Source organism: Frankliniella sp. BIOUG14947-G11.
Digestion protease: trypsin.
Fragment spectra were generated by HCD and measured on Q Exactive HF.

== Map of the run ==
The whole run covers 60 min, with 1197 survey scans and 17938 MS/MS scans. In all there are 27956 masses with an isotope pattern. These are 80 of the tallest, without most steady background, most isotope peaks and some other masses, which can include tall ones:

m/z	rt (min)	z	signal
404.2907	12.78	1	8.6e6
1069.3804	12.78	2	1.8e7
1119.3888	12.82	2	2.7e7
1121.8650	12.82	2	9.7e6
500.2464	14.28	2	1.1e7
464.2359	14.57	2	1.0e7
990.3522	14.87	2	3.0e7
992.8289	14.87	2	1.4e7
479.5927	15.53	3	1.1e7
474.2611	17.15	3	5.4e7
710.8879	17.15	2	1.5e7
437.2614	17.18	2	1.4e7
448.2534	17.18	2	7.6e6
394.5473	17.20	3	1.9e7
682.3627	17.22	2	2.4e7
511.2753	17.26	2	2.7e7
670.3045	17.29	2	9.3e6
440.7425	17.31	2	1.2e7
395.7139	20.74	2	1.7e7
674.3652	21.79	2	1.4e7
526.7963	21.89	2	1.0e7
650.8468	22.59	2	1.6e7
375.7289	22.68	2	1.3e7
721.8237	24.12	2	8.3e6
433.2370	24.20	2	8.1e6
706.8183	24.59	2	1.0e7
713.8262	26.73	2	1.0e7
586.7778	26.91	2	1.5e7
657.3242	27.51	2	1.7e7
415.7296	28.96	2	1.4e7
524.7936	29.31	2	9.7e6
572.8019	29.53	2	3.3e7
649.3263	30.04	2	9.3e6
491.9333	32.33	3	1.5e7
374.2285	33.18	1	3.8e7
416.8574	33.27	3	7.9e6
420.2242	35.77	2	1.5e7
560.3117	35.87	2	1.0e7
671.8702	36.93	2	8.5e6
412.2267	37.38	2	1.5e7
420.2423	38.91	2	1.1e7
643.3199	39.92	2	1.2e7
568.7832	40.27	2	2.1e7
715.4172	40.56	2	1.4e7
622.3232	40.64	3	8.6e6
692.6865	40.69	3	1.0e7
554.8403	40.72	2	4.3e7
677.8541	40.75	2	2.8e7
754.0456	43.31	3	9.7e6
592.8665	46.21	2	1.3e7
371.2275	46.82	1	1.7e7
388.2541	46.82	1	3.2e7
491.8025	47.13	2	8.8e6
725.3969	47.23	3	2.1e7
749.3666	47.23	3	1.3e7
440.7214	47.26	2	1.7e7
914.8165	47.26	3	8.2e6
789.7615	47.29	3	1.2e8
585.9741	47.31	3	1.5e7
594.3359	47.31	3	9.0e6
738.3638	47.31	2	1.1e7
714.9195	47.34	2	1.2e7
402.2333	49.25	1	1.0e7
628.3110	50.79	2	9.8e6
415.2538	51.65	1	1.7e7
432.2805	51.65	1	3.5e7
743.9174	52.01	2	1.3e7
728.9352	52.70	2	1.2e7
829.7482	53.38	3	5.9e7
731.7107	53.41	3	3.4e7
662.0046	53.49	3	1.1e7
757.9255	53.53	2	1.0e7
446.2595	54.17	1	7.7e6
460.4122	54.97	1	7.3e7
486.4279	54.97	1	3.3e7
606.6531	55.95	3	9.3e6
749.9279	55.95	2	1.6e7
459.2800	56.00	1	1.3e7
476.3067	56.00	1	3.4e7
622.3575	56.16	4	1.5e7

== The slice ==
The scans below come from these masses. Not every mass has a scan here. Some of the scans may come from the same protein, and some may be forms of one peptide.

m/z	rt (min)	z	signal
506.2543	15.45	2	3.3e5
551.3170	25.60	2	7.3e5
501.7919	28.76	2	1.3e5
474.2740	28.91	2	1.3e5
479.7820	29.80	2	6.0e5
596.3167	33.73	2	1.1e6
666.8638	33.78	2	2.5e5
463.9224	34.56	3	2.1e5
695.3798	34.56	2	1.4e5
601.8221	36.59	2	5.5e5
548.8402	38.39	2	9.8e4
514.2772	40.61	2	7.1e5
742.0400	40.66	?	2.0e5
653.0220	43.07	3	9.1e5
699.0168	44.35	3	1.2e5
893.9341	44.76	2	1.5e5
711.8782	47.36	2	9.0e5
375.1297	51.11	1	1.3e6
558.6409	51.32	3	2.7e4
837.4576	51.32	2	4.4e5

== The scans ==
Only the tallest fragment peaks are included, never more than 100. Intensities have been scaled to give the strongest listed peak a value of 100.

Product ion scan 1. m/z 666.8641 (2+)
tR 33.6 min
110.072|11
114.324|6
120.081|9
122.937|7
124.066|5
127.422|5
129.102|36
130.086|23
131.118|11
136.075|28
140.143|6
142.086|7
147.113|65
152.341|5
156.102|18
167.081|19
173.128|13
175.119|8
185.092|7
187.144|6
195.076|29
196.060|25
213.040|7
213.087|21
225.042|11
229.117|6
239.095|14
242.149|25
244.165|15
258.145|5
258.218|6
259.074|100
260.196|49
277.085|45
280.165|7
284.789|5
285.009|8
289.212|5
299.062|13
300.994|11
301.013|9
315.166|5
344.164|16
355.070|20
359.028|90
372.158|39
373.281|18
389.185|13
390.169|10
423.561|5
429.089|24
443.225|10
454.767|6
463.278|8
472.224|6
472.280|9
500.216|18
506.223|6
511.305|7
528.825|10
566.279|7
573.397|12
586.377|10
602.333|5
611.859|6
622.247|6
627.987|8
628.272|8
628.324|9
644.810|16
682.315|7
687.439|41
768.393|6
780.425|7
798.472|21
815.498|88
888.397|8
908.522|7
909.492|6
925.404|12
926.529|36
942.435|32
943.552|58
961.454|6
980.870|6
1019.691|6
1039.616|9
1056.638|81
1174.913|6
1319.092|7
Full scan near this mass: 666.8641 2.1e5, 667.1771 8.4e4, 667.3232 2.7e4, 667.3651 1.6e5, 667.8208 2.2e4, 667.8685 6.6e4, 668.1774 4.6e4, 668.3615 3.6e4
Putative peptide: EM(ox)LQQNK(lac)ILK (0.90)
Source protein: Heat shock protein 83 (I6YMY2, Frankliniella occidentalis)
Annotated peaks: 147.11 (y1 +K), 260.20 (y2 +L), 373.28 (y3 +I), 573.40 (y4 +K(lac)), 687.44 (y5 +N), 815.50 (y6 +Q), 943.55 (y7 +Q), 472.28 (y7++), 1056.64 (y8 +L), 528.83 (y8++), 277.09 (b2 +EM(ox)), 390.17 (b3 +L), 129.10 (y1-H2O), 130.09 (y1-NH3), 798.47 (y6-NH3), 926.53 (y7-NH3), 1039.62 (y8-NH3), 213.09 (b2-CH4SO), 259.07 (b2-H2O), 372.16 (b3-H2O), 500.22 (b4-H2O), 628.27 (b5-H2O), 942.44 (b7-H2O), 242.15 (int(LQ)), 315.17 (int(NK(lac))), 389.19 (int(M(ox)LQ)), 443.23 (int(QNK(lac)))

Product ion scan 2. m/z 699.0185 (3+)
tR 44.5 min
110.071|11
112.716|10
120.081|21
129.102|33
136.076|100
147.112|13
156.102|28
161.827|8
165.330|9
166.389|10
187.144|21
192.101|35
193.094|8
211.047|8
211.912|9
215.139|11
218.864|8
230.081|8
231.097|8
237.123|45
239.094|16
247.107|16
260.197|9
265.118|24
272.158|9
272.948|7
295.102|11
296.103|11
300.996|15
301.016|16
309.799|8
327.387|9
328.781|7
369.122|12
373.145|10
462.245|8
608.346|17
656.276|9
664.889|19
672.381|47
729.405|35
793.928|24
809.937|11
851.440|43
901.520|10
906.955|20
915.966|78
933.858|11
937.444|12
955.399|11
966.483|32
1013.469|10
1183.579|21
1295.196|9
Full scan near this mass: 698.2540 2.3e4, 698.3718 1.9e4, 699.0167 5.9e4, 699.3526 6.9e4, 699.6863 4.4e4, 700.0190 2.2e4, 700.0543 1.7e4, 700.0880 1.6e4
Putative peptide: YTEDEELNK(lac)TKPIWTR (0.80)
Source protein: Heat shock protein 83 (I6YMY2, Frankliniella occidentalis), if the peptide is right
Annotated peaks: 462.25 (y3 +WTR), 672.38 (y5 +PI), 901.52 (y7 +TK), 608.35 (y9++ +NK(lac)), 664.89 (y10++ +L), 729.41 (y11++ +E), 793.93 (y12++ +E), 851.44 (y13++ +D), 915.97 (y14++ +E), 966.48 (y15++ +T), 265.12 (b2 +YT), 906.96 (y14-H2O++), 247.11 (b2-H2O), 237.12 (a2), 231.10 (int(TE)), 136.08 (immonium Y)

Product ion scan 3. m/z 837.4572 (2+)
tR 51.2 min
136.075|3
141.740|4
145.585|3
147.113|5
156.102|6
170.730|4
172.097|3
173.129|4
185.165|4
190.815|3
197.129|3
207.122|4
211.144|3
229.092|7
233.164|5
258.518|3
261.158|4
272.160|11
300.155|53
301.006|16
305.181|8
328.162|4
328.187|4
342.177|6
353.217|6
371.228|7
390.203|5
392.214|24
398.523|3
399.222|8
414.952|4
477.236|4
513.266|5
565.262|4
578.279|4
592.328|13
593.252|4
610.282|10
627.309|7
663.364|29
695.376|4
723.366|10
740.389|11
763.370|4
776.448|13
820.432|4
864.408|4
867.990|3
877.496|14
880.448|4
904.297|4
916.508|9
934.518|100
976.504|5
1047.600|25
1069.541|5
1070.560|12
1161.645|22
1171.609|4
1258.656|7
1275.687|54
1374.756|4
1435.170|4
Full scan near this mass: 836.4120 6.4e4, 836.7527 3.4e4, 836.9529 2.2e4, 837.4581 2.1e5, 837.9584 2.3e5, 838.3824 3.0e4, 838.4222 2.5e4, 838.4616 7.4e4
Putative peptide: ADLVNNLGTIAK(lac)SGTK (0.90)
Source protein: Heat shock protein 83 (I6YMY2, Frankliniella occidentalis)
Annotated peaks: 147.11 (y1 +K), 305.18 (y3 +GT), 392.21 (y4 +S), 592.33 (y5 +K(lac)), 663.36 (y6 +A), 776.45 (y7 +I), 877.50 (y8 +T), 934.52 (y9 +G), 1047.60 (y10 +L), 1161.65 (y11 +N), 1275.69 (y12 +N), 1374.76 (y13 +V), 300.16 (b3 +ADL), 399.22 (b4 +V), 513.27 (b5 +N), 627.31 (b6 +N), 740.39 (b7 +L), 916.51 (y9-H2O), 1258.66 (y12-NH3), 610.28 (b6-NH3), 723.37 (b7-NH3), 880.45 (b9-H2O), 272.16 (a3), 371.23 (a4), 229.09 (int(NN)), 328.16 (int(VNN)), 328.19 (int(DLV)), 342.18 (int(NNL))

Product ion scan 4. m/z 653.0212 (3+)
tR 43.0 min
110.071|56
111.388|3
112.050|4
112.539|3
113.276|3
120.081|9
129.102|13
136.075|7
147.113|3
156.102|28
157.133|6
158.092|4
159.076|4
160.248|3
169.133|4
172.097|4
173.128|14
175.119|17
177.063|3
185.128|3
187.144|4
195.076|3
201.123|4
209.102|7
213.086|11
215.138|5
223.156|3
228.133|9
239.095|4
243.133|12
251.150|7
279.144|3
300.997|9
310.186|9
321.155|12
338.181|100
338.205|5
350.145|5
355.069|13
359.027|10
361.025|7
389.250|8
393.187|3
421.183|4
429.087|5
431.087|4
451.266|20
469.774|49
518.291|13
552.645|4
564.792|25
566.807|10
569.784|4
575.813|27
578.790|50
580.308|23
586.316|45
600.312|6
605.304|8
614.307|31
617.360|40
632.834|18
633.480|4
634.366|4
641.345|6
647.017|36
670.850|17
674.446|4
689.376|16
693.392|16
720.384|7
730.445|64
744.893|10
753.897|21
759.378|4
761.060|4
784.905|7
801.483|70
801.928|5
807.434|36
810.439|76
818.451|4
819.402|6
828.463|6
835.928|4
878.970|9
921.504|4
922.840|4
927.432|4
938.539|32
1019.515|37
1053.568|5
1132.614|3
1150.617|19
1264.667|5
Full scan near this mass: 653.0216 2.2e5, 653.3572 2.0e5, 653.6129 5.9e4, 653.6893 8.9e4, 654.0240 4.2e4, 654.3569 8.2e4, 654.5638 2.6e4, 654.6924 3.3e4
Putative peptide: K(lac)HLEINPDHAIVETLR (0.90)
Source protein: Heat shock protein 83 (I6YMY2, Frankliniella occidentalis)
Annotated peaks: 175.12 (y1 +R), 389.25 (y3 +TL), 518.29 (y4 +E), 617.36 (y5 +V), 730.45 (y6 +I), 801.48 (y7 +A), 938.54 (y8 +H), 469.77 (y8++), 1053.57 (y9 +D), 1150.62 (y10 +P), 575.81 (y10++), 1264.67 (y11 +N), 632.83 (y11++), 689.38 (y12++ +I), 753.90 (y13++ +E), 810.44 (y14++ +L), 878.97 (y15++ +H), 586.32 (y15+++), 338.18 (b2 +K(lac)H), 451.27 (b3 +L), 580.31 (b4 +E), 693.39 (b5 +I), 807.43 (b6 +N), 1019.52 (b8 +PD), 578.79 (b9++ +H), 614.31 (b10++ +A), 670.85 (b11++ +I), 720.38 (b12++ +V), 784.91 (b13++ +E), 158.09 (y1-NH3), 1132.61 (y10-H2O), 566.81 (y10-H2O++), 744.89 (y13-H2O++), 801.93 (y14-NH3++), 321.16 (b2-NH3), 569.78 (b9-H2O++), 605.30 (b10-H2O++), 173.13 (a1), 310.19 (a2), 647.02 (prec-H2O+++), 157.13 (int(AI-CO)), 185.13 (int(AI)), 187.14 (int(TL-CO)), 209.10 (int(HA)), 213.09 (int(PD)), 215.14 (int(TL)), 223.16 (int(HL-CO)), 228.13 (int(IN)), 243.13 (int(LE)), 251.15 (int(HL)), 350.15 (int(PDH)), 421.18 (int(PDHA)), 110.07 (immonium H)

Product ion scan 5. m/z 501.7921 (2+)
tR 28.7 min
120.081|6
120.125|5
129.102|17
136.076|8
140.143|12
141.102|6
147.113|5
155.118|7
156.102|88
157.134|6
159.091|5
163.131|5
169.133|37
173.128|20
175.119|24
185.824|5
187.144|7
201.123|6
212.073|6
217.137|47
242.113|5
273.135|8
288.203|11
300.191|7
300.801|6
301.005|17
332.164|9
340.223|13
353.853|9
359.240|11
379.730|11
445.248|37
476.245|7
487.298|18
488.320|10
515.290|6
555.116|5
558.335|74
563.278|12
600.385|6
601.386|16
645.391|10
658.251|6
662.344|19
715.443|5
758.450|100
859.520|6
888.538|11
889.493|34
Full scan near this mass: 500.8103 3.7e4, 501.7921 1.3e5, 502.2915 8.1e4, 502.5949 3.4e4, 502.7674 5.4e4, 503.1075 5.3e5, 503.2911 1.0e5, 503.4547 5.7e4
Putative peptide: IMK(lac)AQALR (0.90)
Source protein: Heat shock protein 83 (I6YMY2, Frankliniella occidentalis)
Annotated peaks: 175.12 (y1 +R), 288.20 (y2 +L), 359.24 (y3 +A), 487.30 (y4 +Q), 558.34 (y5 +A), 758.45 (y6 +K(lac)), 379.73 (y6++), 889.49 (y7 +M), 445.25 (b3 +IMK(lac)), 217.14 (a2), 332.16 (int(MK(lac)))

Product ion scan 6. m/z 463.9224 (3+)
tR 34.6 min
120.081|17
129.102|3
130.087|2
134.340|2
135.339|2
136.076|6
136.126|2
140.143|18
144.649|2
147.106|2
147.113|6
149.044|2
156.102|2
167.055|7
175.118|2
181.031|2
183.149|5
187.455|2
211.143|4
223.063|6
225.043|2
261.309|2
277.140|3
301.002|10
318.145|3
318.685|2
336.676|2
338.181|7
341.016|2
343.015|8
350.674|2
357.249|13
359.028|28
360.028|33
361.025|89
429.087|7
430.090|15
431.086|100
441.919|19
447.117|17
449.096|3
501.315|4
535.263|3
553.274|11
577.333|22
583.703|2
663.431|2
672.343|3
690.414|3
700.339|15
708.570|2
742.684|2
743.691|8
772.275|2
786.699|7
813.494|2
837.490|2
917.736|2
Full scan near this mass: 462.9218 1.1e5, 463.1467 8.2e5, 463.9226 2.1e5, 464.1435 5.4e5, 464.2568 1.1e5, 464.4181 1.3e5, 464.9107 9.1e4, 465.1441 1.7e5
Putative peptide: K(lac)HSQFIGYPIK (0.90)
Source protein: Heat shock protein 83 (I6YMY2, Frankliniella occidentalis)
Annotated peaks: 147.11 (y1 +K), 357.25 (y3 +PI), 577.33 (y5 +GY), 690.41 (y6 +I), 837.49 (y7 +F), 338.18 (b2 +K(lac)H), 553.27 (b4 +SQ), 277.14 (b4++), 700.34 (b5 +F), 350.67 (b5++), 129.10 (y1-H2O), 130.09 (y1-NH3), 535.26 (b4-H2O), 672.34 (a5), 318.15 (int(GYP)), 120.08 (immonium F), 136.08 (immonium Y)

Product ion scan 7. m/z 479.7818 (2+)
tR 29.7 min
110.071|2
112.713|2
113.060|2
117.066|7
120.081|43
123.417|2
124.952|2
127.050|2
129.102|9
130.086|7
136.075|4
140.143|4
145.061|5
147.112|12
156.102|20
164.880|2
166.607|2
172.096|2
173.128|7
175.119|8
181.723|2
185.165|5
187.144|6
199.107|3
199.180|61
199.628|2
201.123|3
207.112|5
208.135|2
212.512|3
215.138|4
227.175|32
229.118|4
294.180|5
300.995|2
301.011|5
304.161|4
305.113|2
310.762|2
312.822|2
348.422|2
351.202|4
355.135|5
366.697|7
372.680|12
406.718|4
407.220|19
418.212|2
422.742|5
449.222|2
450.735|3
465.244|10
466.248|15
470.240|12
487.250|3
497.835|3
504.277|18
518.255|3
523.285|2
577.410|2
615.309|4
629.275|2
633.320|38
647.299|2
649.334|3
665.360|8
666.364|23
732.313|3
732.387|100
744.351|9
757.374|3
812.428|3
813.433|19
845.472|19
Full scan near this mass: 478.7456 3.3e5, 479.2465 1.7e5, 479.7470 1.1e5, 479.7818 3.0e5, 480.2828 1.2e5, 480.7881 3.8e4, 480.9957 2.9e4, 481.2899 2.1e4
Putative peptide: LLVEK(lac)ER (0.90)
Source protein: Heat shock protein 83 (I6YMY2, Frankliniella occidentalis)
Annotated peaks: 175.12 (y1 +R), 304.16 (y2 +E), 504.28 (y3 +K(lac)), 633.32 (y4 +E), 732.39 (y5 +V), 366.70 (y5++), 845.47 (y6 +L), 227.18 (b2 +LL), 487.25 (y3-NH3), 615.31 (y4-H2O), 199.18 (a2), 201.12 (int(VE-CO)), 229.12 (int(VE))

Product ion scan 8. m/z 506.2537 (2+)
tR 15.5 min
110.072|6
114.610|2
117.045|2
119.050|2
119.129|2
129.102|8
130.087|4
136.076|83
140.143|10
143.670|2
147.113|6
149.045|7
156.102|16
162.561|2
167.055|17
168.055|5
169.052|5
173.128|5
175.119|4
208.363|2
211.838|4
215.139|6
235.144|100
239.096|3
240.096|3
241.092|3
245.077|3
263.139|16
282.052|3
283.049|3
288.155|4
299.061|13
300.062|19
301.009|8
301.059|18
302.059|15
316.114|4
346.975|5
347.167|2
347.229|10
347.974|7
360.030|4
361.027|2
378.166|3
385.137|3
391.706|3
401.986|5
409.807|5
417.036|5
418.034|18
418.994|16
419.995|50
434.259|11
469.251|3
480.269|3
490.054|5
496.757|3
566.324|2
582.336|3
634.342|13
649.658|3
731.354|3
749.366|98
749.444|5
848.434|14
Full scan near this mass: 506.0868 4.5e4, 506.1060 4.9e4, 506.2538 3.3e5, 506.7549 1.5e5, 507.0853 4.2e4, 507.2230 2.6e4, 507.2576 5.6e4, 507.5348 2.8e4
Putative peptide: YVDEASK(lac)K (0.90)
Source protein: Small ribosomal subunit protein uS9 (LOC113206235, A0A6J1SBH7, Frankliniella occidentalis)
Annotated peaks: 147.11 (y1 +K), 347.23 (y2 +K(lac)), 434.26 (y3 +S), 634.34 (y5 +EA), 749.37 (y6 +D), 848.43 (y7 +V), 263.14 (b2 +YV), 378.17 (b3 +D), 129.10 (y1-H2O), 130.09 (y1-NH3), 731.35 (y6-H2O), 235.14 (a2), 245.08 (int(DE)), 288.16 (int(SK(lac))), 316.11 (int(DEA)), 136.08 (immonium Y)

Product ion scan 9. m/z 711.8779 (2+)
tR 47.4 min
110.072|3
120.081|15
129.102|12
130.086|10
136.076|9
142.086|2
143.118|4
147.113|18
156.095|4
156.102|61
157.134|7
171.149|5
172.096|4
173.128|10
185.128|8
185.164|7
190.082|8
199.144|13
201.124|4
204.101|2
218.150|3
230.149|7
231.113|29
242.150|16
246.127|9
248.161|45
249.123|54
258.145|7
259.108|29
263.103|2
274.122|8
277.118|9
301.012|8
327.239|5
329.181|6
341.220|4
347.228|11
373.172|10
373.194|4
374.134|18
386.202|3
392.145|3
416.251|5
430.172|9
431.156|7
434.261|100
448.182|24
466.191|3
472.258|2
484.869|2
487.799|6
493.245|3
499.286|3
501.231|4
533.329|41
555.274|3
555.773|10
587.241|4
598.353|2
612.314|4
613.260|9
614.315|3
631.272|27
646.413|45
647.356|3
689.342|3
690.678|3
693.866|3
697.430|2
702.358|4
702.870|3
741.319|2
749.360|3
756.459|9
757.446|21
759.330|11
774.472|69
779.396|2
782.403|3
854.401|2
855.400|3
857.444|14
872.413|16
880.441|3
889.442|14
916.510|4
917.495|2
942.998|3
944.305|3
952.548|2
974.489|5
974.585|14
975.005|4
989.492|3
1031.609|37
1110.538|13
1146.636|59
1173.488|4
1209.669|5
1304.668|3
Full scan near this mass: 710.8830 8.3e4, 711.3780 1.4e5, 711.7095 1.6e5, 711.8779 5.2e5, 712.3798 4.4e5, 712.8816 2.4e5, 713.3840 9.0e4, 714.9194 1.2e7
Putative peptide: EFDGK(lac)QLVSVTK (0.90)
Source protein: Heat shock protein 83 (I6YMY2, Frankliniella occidentalis)
Annotated peaks: 147.11 (y1 +K), 248.16 (y2 +T), 347.23 (y3 +V), 434.26 (y4 +S), 533.33 (y5 +V), 646.41 (y6 +L), 774.47 (y7 +Q), 974.59 (y8 +K(lac)), 487.80 (y8++), 1031.61 (y9 +G), 1146.64 (y10 +D), 647.36 (y11++ +F), 277.12 (b2 +EF), 392.15 (b3 +D), 989.49 (b8), 129.10 (y1-H2O), 130.09 (y1-NH3), 230.15 (y2-H2O), 416.25 (y4-H2O), 756.46 (y7-H2O), 757.45 (y7-NH3), 259.11 (b2-H2O), 374.13 (b3-H2O), 431.16 (b4-H2O), 631.27 (b5-H2O), 759.33 (b6-H2O), 872.41 (b7-H2O), 249.12 (a2), 702.87 (prec-H2O++), 173.13 (int(VT-CO)), 201.12 (int(VT)), 242.15 (int(QL)), 258.15 (int(GK(lac))), 263.10 (int(FD)), 329.18 (int(K(lac)Q)), 341.22 (int(QLV)), 373.17 (int(DGK(lac))), 386.20 (int(GK(lac)Q)), 499.29 (int(GK(lac)QL)), 501.23 (int(DGK(lac)Q)), 120.08 (immonium F)

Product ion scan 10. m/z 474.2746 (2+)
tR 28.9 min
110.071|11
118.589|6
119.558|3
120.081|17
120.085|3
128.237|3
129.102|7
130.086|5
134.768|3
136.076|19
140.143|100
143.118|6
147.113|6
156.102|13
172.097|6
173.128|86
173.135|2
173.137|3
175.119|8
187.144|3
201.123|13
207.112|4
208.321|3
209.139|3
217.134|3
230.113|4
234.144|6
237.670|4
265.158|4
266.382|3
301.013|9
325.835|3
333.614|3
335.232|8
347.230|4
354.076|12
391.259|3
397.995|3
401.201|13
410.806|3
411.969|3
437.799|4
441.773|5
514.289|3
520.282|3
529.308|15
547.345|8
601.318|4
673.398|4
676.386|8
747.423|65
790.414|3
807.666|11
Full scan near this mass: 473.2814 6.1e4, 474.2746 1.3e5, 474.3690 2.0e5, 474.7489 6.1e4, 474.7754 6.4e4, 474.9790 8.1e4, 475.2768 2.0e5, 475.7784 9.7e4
Putative peptide: SIAEK(lac)ISK (0.80); alternatively LSAEVTSLK (0.10)
The fragments do not clearly separate these candidates.
Source protein: Uncharacterized protein LOC113205325 (LOC113205325, A0A6J1S648, Frankliniella occidentalis), if the peptide is right
Annotated peaks, taking the likeliest candidate: 147.11 (y1 +K), 234.14 (y2 +S), 347.23 (y3 +I), 547.35 (y4 +K(lac)), 676.39 (y5 +E), 747.42 (y6 +A), 201.12 (b2 +SI), 401.20 (b4 +AE), 601.32 (b5 +K(lac)), 129.10 (y1-H2O), 130.09 (y1-NH3), 173.13 (a2), 514.29 (int(IAEK(lac)))

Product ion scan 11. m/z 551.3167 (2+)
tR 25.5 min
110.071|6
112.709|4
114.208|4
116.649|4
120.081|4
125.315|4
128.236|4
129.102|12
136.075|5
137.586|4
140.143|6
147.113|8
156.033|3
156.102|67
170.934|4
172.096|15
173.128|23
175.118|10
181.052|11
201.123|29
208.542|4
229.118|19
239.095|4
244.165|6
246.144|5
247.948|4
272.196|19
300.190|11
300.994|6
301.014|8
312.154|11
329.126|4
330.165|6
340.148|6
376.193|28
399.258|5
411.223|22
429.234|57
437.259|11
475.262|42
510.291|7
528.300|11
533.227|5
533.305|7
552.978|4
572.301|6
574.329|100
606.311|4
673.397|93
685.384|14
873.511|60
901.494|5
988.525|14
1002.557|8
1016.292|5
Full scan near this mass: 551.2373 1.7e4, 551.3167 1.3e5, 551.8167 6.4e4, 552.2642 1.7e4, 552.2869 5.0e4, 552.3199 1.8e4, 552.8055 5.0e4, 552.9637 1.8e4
Putative peptide: VEK(lac)VVVSNR (0.90)
Source protein: Heat shock protein 83 (I6YMY2, Frankliniella occidentalis)
Annotated peaks: 175.12 (y1 +R), 376.19 (y3 +SN), 475.26 (y4 +V), 574.33 (y5 +V), 673.40 (y6 +V), 873.51 (y7 +K(lac)), 437.26 (y7++), 1002.56 (y8 +E), 229.12 (b2 +VE), 429.23 (b3 +K(lac)), 528.30 (b4 +V), 411.22 (b3-H2O), 510.29 (b4-H2O), 201.12 (a2), 272.20 (int(K(lac)V-CO)), 300.19 (int(K(lac)V)), 312.15 (int(EK(lac)-H2O)), 330.17 (int(EK(lac))), 399.26 (int(K(lac)VV))

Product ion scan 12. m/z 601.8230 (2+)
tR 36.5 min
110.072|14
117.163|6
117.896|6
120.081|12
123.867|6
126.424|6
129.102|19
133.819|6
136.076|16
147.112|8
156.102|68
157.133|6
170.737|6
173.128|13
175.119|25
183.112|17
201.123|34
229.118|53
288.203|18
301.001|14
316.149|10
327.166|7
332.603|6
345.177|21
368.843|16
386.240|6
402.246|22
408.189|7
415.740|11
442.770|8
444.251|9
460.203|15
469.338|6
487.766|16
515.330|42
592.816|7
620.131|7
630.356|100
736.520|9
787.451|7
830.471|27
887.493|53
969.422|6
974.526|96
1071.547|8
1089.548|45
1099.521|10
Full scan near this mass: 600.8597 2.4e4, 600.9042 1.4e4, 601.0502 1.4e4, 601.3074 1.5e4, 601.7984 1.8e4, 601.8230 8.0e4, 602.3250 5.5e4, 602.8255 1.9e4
Putative peptide: LDSGK(lac)DLNIR (0.90)
Source protein: Heat shock protein 83 (I6YMY2, Frankliniella occidentalis)
Annotated peaks: 175.12 (y1 +R), 288.20 (y2 +I), 402.25 (y3 +N), 515.33 (y4 +L), 630.36 (y5 +D), 830.47 (y6 +K(lac)), 415.74 (y6++), 887.49 (y7 +G), 444.25 (y7++), 974.53 (y8 +S), 487.77 (y8++), 1089.55 (y9 +D), 229.12 (b2 +LD), 316.15 (b3 +S), 1071.55 (y9-H2O), 201.12 (a2), 592.82 (prec-H2O++), 327.17 (int(SGK(lac)-H2O)), 345.18 (int(SGK(lac))), 460.20 (int(DSGK(lac)))

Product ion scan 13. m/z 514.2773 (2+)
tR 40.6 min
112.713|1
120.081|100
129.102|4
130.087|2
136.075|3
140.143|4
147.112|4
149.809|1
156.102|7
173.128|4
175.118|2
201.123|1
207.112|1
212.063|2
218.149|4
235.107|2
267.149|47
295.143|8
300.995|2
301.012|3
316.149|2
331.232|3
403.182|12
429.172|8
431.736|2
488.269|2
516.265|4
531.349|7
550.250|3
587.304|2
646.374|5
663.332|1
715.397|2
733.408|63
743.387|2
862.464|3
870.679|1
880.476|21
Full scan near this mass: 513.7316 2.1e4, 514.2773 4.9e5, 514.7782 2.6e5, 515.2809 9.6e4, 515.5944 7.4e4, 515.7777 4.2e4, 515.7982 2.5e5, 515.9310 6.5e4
Putative peptide: FFSDK(lac)IAK (0.90)
Source protein: Kappa-casein (CSN3, P02668, Bos taurus), a common contaminant
Annotated peaks: 147.11 (y1 +K), 218.15 (y2 +A), 331.23 (y3 +I), 531.35 (y4 +K(lac)), 646.37 (y5 +D), 733.41 (y6 +S), 880.48 (y7 +F), 295.14 (b2 +FF), 129.10 (y1-H2O), 130.09 (y1-NH3), 201.12 (y2-NH3), 715.40 (y6-H2O), 862.46 (y7-H2O), 431.74 (y7-H2O++), 267.15 (a2), 207.11 (int(FS-CO)), 235.11 (int(FS)), 316.15 (int(DK(lac))), 403.18 (int(SDK(lac))), 516.27 (int(SDK(lac)I)), 550.25 (int(FSDK(lac))), 120.08 (immonium F)

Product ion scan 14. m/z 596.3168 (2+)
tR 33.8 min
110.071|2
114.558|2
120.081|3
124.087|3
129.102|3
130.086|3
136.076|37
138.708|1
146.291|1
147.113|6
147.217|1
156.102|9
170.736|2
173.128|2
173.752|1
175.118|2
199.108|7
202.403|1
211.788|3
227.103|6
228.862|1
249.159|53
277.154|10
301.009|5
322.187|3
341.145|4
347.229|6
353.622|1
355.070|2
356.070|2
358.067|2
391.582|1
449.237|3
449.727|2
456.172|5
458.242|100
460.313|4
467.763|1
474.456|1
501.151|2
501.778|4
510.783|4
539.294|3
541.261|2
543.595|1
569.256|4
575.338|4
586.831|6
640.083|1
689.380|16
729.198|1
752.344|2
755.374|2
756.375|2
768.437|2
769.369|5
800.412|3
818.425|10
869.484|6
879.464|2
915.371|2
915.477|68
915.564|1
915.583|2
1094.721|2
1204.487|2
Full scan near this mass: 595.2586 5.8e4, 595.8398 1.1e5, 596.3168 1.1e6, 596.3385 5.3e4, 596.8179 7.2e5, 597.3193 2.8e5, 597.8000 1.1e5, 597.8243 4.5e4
Putative peptide: YLPENDLK(lac)K (0.90)
Source protein: Serine/threonine-protein phosphatase (LOC113205134, A0A6J1SCQ3, Frankliniella occidentalis)
Annotated peaks: 147.11 (y1 +K), 347.23 (y2 +K(lac)), 460.31 (y3 +L), 575.34 (y4 +D), 689.38 (y5 +N), 818.43 (y6 +E), 915.48 (y7 +P), 458.24 (y7++), 277.15 (b2 +YL), 129.10 (y1-H2O), 130.09 (y1-NH3), 800.41 (y6-H2O), 449.24 (y7-H2O++), 449.73 (y7-NH3++), 249.16 (a2), 199.11 (int(PE-CO)), 227.10 (int(PE)), 341.15 (int(PEN)), 456.17 (int(PEND)), 569.26 (int(PENDL)), 769.37 (int(PENDLK(lac))), 136.08 (immonium Y)

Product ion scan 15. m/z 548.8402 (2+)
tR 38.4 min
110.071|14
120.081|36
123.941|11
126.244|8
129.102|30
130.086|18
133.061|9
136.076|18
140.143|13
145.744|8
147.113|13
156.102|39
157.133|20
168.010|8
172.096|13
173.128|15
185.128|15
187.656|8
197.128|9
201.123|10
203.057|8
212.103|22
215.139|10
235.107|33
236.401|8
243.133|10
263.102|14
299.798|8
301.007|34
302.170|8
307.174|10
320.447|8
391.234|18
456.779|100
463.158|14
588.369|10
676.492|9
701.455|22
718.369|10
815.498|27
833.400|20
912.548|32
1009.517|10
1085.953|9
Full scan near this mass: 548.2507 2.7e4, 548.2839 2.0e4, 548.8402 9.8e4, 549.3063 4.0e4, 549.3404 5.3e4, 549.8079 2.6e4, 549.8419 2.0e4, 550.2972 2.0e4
Putative peptide: LAPNLQK(lac)LK (0.90)
Source protein: Uncharacterized protein LOC113203548 isoform X1 (LOC113203548, A0A6J1RZ66, Frankliniella occidentalis)
Annotated peaks: 147.11 (y1 +K), 588.37 (y4 +QK(lac)L), 701.46 (y5 +L), 815.50 (y6 +N), 912.55 (y7 +P), 456.78 (y7++), 185.13 (b2 +LA), 129.10 (y1-H2O), 130.09 (y1-NH3), 157.13 (a2)

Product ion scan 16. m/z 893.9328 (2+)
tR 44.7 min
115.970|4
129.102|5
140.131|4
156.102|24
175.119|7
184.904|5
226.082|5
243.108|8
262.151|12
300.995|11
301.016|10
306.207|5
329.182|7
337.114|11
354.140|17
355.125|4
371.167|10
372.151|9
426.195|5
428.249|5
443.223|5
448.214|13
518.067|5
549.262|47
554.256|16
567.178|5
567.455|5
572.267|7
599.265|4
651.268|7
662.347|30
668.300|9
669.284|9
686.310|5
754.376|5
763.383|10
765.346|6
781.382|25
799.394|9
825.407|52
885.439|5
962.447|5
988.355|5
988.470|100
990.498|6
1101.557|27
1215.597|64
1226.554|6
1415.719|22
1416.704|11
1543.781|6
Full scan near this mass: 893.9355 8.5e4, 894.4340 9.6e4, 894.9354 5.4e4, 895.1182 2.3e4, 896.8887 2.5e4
Putative peptide: ENQK(lac)NIYYITGESR (0.90)
Source protein: Heat shock protein 83 (I6YMY2, Frankliniella occidentalis)
Annotated peaks: 175.12 (y1 +R), 262.15 (y2 +S), 448.21 (y4 +GE), 549.26 (y5 +T), 662.35 (y6 +I), 825.41 (y7 +Y), 988.47 (y8 +Y), 1101.56 (y9 +I), 1215.60 (y10 +N), 1415.72 (y11 +K(lac)), 1543.78 (y12 +Q), 372.15 (b3 +ENQ), 572.27 (b4 +K(lac)), 686.31 (b5 +N), 799.39 (b6 +I), 763.38 (y12-H2O++), 226.08 (b2-H2O), 354.14 (b3-H2O), 355.13 (b3-NH3), 554.26 (b4-H2O), 668.30 (b5-H2O), 669.28 (b5-NH3), 781.38 (b6-H2O), 243.11 (int(NQ)), 329.18 (int(QK(lac))), 428.25 (int(K(lac)NI)), 443.22 (int(NQK(lac)))

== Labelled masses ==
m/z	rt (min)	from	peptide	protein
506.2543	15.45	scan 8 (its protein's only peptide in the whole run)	YVDEASK(lac)K	Small ribosomal subunit protein uS9 (A0A6J1SBH7) (rests on one peptide)
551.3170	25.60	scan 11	VEK(lac)VVVSNR	Heat shock protein 83 (I6YMY2)
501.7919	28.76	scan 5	IMK(lac)AQALR	Heat shock protein 83 (I6YMY2)
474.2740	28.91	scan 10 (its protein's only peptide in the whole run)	SIAEK(lac)ISK (uncertain)	Uncharacterized protein LOC113205325 (A0A6J1S648), if the peptide is right (rests on one peptide)
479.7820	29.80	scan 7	LLVEK(lac)ER	Heat shock protein 83 (I6YMY2)
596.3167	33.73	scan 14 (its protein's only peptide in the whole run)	YLPENDLK(lac)K	Serine/threonine-protein phosphatase (A0A6J1SCQ3) (rests on one peptide)
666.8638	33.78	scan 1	EM(ox)LQQNK(lac)ILK	Heat shock protein 83 (I6YMY2)
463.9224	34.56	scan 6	K(lac)HSQFIGYPIK	Heat shock protein 83 (I6YMY2)
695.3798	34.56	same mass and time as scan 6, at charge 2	K(lac)HSQFIGYPIK	Heat shock protein 83 (I6YMY2)
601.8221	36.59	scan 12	LDSGK(lac)DLNIR	Heat shock protein 83 (I6YMY2)
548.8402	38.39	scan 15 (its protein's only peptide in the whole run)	LAPNLQK(lac)LK	Uncharacterized protein LOC113203548 isoform X1 (A0A6J1RZ66) (rests on one peptide)
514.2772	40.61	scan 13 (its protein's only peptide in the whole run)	FFSDK(lac)IAK	CSN3 of Bos taurus, a contaminant (rests on one peptide)
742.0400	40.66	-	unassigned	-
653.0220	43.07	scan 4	K(lac)HLEINPDHAIVETLR	Heat shock protein 83 (I6YMY2)
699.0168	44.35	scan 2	YTEDEELNK(lac)TKPIWTR (uncertain)	Heat shock protein 83 (I6YMY2), if the peptide is right
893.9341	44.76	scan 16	ENQK(lac)NIYYITGESR	Heat shock protein 83 (I6YMY2)
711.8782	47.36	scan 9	EFDGK(lac)QLVSVTK	Heat shock protein 83 (I6YMY2)
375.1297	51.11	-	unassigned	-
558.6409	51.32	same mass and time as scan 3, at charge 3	ADLVNNLGTIAK(lac)SGTK	Heat shock protein 83 (I6YMY2)
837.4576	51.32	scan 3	ADLVNNLGTIAK(lac)SGTK	Heat shock protein 83 (I6YMY2)

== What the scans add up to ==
- Scans 1, 3, 4, 5, 6, 7, 9, 11, 12 and 16: 10 peptides of Heat shock protein 83 (I6YMY2, Frankliniella occidentalis). These scans cover residues 63-72, 94-109, 202-219, 391-400, 476-489, 525-536, 573-581, 603-610 and 622-637 of its 722 residues. Scan 2 may belong here too.